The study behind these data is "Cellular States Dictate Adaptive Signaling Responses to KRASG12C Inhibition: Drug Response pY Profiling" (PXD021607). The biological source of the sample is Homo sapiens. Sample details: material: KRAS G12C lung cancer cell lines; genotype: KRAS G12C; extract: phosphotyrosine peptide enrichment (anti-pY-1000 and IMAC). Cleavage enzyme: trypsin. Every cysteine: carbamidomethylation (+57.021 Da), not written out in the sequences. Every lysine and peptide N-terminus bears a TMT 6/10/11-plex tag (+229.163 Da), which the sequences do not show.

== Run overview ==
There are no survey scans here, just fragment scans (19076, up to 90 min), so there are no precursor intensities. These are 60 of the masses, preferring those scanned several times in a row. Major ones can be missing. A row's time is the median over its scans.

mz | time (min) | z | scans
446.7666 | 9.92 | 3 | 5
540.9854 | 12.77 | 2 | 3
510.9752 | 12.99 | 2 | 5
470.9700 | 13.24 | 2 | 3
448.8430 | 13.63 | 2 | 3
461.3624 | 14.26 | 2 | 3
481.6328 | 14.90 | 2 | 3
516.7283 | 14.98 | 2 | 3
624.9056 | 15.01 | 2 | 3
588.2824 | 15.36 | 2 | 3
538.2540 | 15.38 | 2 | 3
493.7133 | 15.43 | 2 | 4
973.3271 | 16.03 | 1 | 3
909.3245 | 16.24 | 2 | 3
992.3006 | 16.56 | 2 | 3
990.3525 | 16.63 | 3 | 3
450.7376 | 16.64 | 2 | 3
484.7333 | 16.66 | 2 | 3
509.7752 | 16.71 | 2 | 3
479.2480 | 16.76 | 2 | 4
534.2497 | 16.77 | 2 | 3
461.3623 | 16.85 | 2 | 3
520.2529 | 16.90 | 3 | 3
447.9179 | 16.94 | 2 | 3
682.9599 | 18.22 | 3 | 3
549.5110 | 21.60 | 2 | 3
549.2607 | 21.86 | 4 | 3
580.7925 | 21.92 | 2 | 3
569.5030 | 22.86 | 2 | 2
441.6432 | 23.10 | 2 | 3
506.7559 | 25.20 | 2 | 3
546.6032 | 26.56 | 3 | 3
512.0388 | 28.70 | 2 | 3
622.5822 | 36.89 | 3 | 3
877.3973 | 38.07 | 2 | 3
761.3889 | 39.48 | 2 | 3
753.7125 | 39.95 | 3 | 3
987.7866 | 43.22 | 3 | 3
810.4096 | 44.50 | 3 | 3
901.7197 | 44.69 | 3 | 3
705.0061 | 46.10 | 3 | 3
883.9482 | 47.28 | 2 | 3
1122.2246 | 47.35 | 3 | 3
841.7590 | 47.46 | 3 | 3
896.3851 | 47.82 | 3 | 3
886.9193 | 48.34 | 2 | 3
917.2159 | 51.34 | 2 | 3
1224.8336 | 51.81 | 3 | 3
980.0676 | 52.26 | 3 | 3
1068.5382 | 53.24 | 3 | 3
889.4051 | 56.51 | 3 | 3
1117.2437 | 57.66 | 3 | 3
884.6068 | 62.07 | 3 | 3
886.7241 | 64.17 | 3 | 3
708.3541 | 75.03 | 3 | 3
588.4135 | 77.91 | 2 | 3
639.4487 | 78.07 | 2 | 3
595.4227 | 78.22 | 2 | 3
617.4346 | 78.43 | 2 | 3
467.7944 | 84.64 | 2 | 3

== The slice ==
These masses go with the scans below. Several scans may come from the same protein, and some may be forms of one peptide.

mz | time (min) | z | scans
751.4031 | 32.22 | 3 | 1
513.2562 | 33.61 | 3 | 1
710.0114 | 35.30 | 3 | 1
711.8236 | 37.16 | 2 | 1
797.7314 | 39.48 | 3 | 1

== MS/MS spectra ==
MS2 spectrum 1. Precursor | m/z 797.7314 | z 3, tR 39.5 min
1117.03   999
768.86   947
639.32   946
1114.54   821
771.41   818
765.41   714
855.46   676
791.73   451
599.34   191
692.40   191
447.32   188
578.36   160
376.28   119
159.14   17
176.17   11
Hits:
1. GQKY[Phospho]FDSGDYNMAK, probability 0.90
Peak assignments:
376.28 y1
447.32 y2
578.36 y3
639.32 b6^2+
692.40 y4
768.86 b9^2+
791.73 p-18^3+
855.46 y5
1114.54 y8

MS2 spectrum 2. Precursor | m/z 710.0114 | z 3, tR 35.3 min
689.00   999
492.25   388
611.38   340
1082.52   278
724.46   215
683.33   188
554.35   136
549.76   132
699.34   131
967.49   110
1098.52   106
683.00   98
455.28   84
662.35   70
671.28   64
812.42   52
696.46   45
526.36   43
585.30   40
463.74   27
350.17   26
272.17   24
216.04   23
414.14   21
Hits: unidentified

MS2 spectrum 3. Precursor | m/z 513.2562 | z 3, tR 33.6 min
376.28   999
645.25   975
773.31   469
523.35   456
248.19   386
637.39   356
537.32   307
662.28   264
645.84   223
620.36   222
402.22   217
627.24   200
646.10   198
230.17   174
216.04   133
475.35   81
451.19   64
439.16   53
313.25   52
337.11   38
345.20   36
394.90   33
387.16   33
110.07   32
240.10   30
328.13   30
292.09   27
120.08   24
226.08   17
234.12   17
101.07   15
Hits:
1. DGY[Phospho]QQNFK, probability 0.99
Peak assignments:
101.07 imm(Q)
120.08 imm(F)
216.04 imm(Y(ph))
345.20 b1
376.28 y1
402.22 b2
523.35 y2
620.36 y3-17
627.24 b3-18
637.39 y3
645.25 b3
773.31 b4

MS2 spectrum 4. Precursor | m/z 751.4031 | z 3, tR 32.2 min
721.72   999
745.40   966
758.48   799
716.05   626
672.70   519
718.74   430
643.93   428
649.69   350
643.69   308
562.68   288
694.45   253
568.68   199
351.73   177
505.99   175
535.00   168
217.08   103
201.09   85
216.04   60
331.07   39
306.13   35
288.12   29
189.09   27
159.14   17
Hits:
1. KDKLNTQSTY[Phospho]SEA, probability 0.65
Peak assignments:
189.09 internal-ST
201.09 y2-18
216.04 imm(Y(ph))
217.08 internal-SE
288.12 y3-18
306.13 y3
331.07 internal-Y[Phospho]S
351.73 b2^2+
643.93 b5^2+
694.45 b6^2+
718.74 p-98^3+
745.40 p-18^3+
758.48 b7^2+

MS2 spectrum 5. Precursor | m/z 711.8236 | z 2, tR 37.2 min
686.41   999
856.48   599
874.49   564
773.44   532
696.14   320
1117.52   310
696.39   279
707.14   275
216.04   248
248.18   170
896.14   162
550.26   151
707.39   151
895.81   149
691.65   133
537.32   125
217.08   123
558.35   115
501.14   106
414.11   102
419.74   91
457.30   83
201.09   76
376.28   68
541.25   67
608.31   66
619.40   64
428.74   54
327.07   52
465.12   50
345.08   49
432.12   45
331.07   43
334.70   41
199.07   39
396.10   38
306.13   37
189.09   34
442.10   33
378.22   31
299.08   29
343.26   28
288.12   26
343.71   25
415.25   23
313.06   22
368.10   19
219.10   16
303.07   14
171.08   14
Hits:
1. LNTQSTY[Phospho]SEA, probability 0.95
Peak assignments:
171.08 internal-ST-18
189.09 internal-ST
199.07 internal-SE-18
201.09 y2-18
216.04 imm(Y(ph))
217.08 internal-SE
219.10 y2
288.12 y3-18
303.07 internal-Y[Phospho]S-28
306.13 y3
313.06 internal-Y[Phospho]S-18
327.07 internal-TY[Phospho]-18
331.07 internal-Y[Phospho]S
343.26 b1
345.08 internal-TY[Phospho]
414.11 internal-STY[Phospho]-18
432.12 internal-STY[Phospho]
457.30 b2
558.35 b3
686.41 b4
773.44 b5
856.48 b6-18
874.49 b6
1117.52 b7

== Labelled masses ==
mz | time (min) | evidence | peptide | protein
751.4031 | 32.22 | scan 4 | KDKLNTQSTY[Phospho]SEA (uncertain) | NRP1, if the peptide is right
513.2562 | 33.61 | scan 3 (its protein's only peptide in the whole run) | DGY[Phospho]QQNFK | CAPRIN1 (rests on one peptide)
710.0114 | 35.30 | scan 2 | unlabelled | -
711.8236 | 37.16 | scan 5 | LNTQSTY[Phospho]SEA | NRP1
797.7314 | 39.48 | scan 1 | GQKY[Phospho]FDSGDYNMAK | ENSA (or a close relative)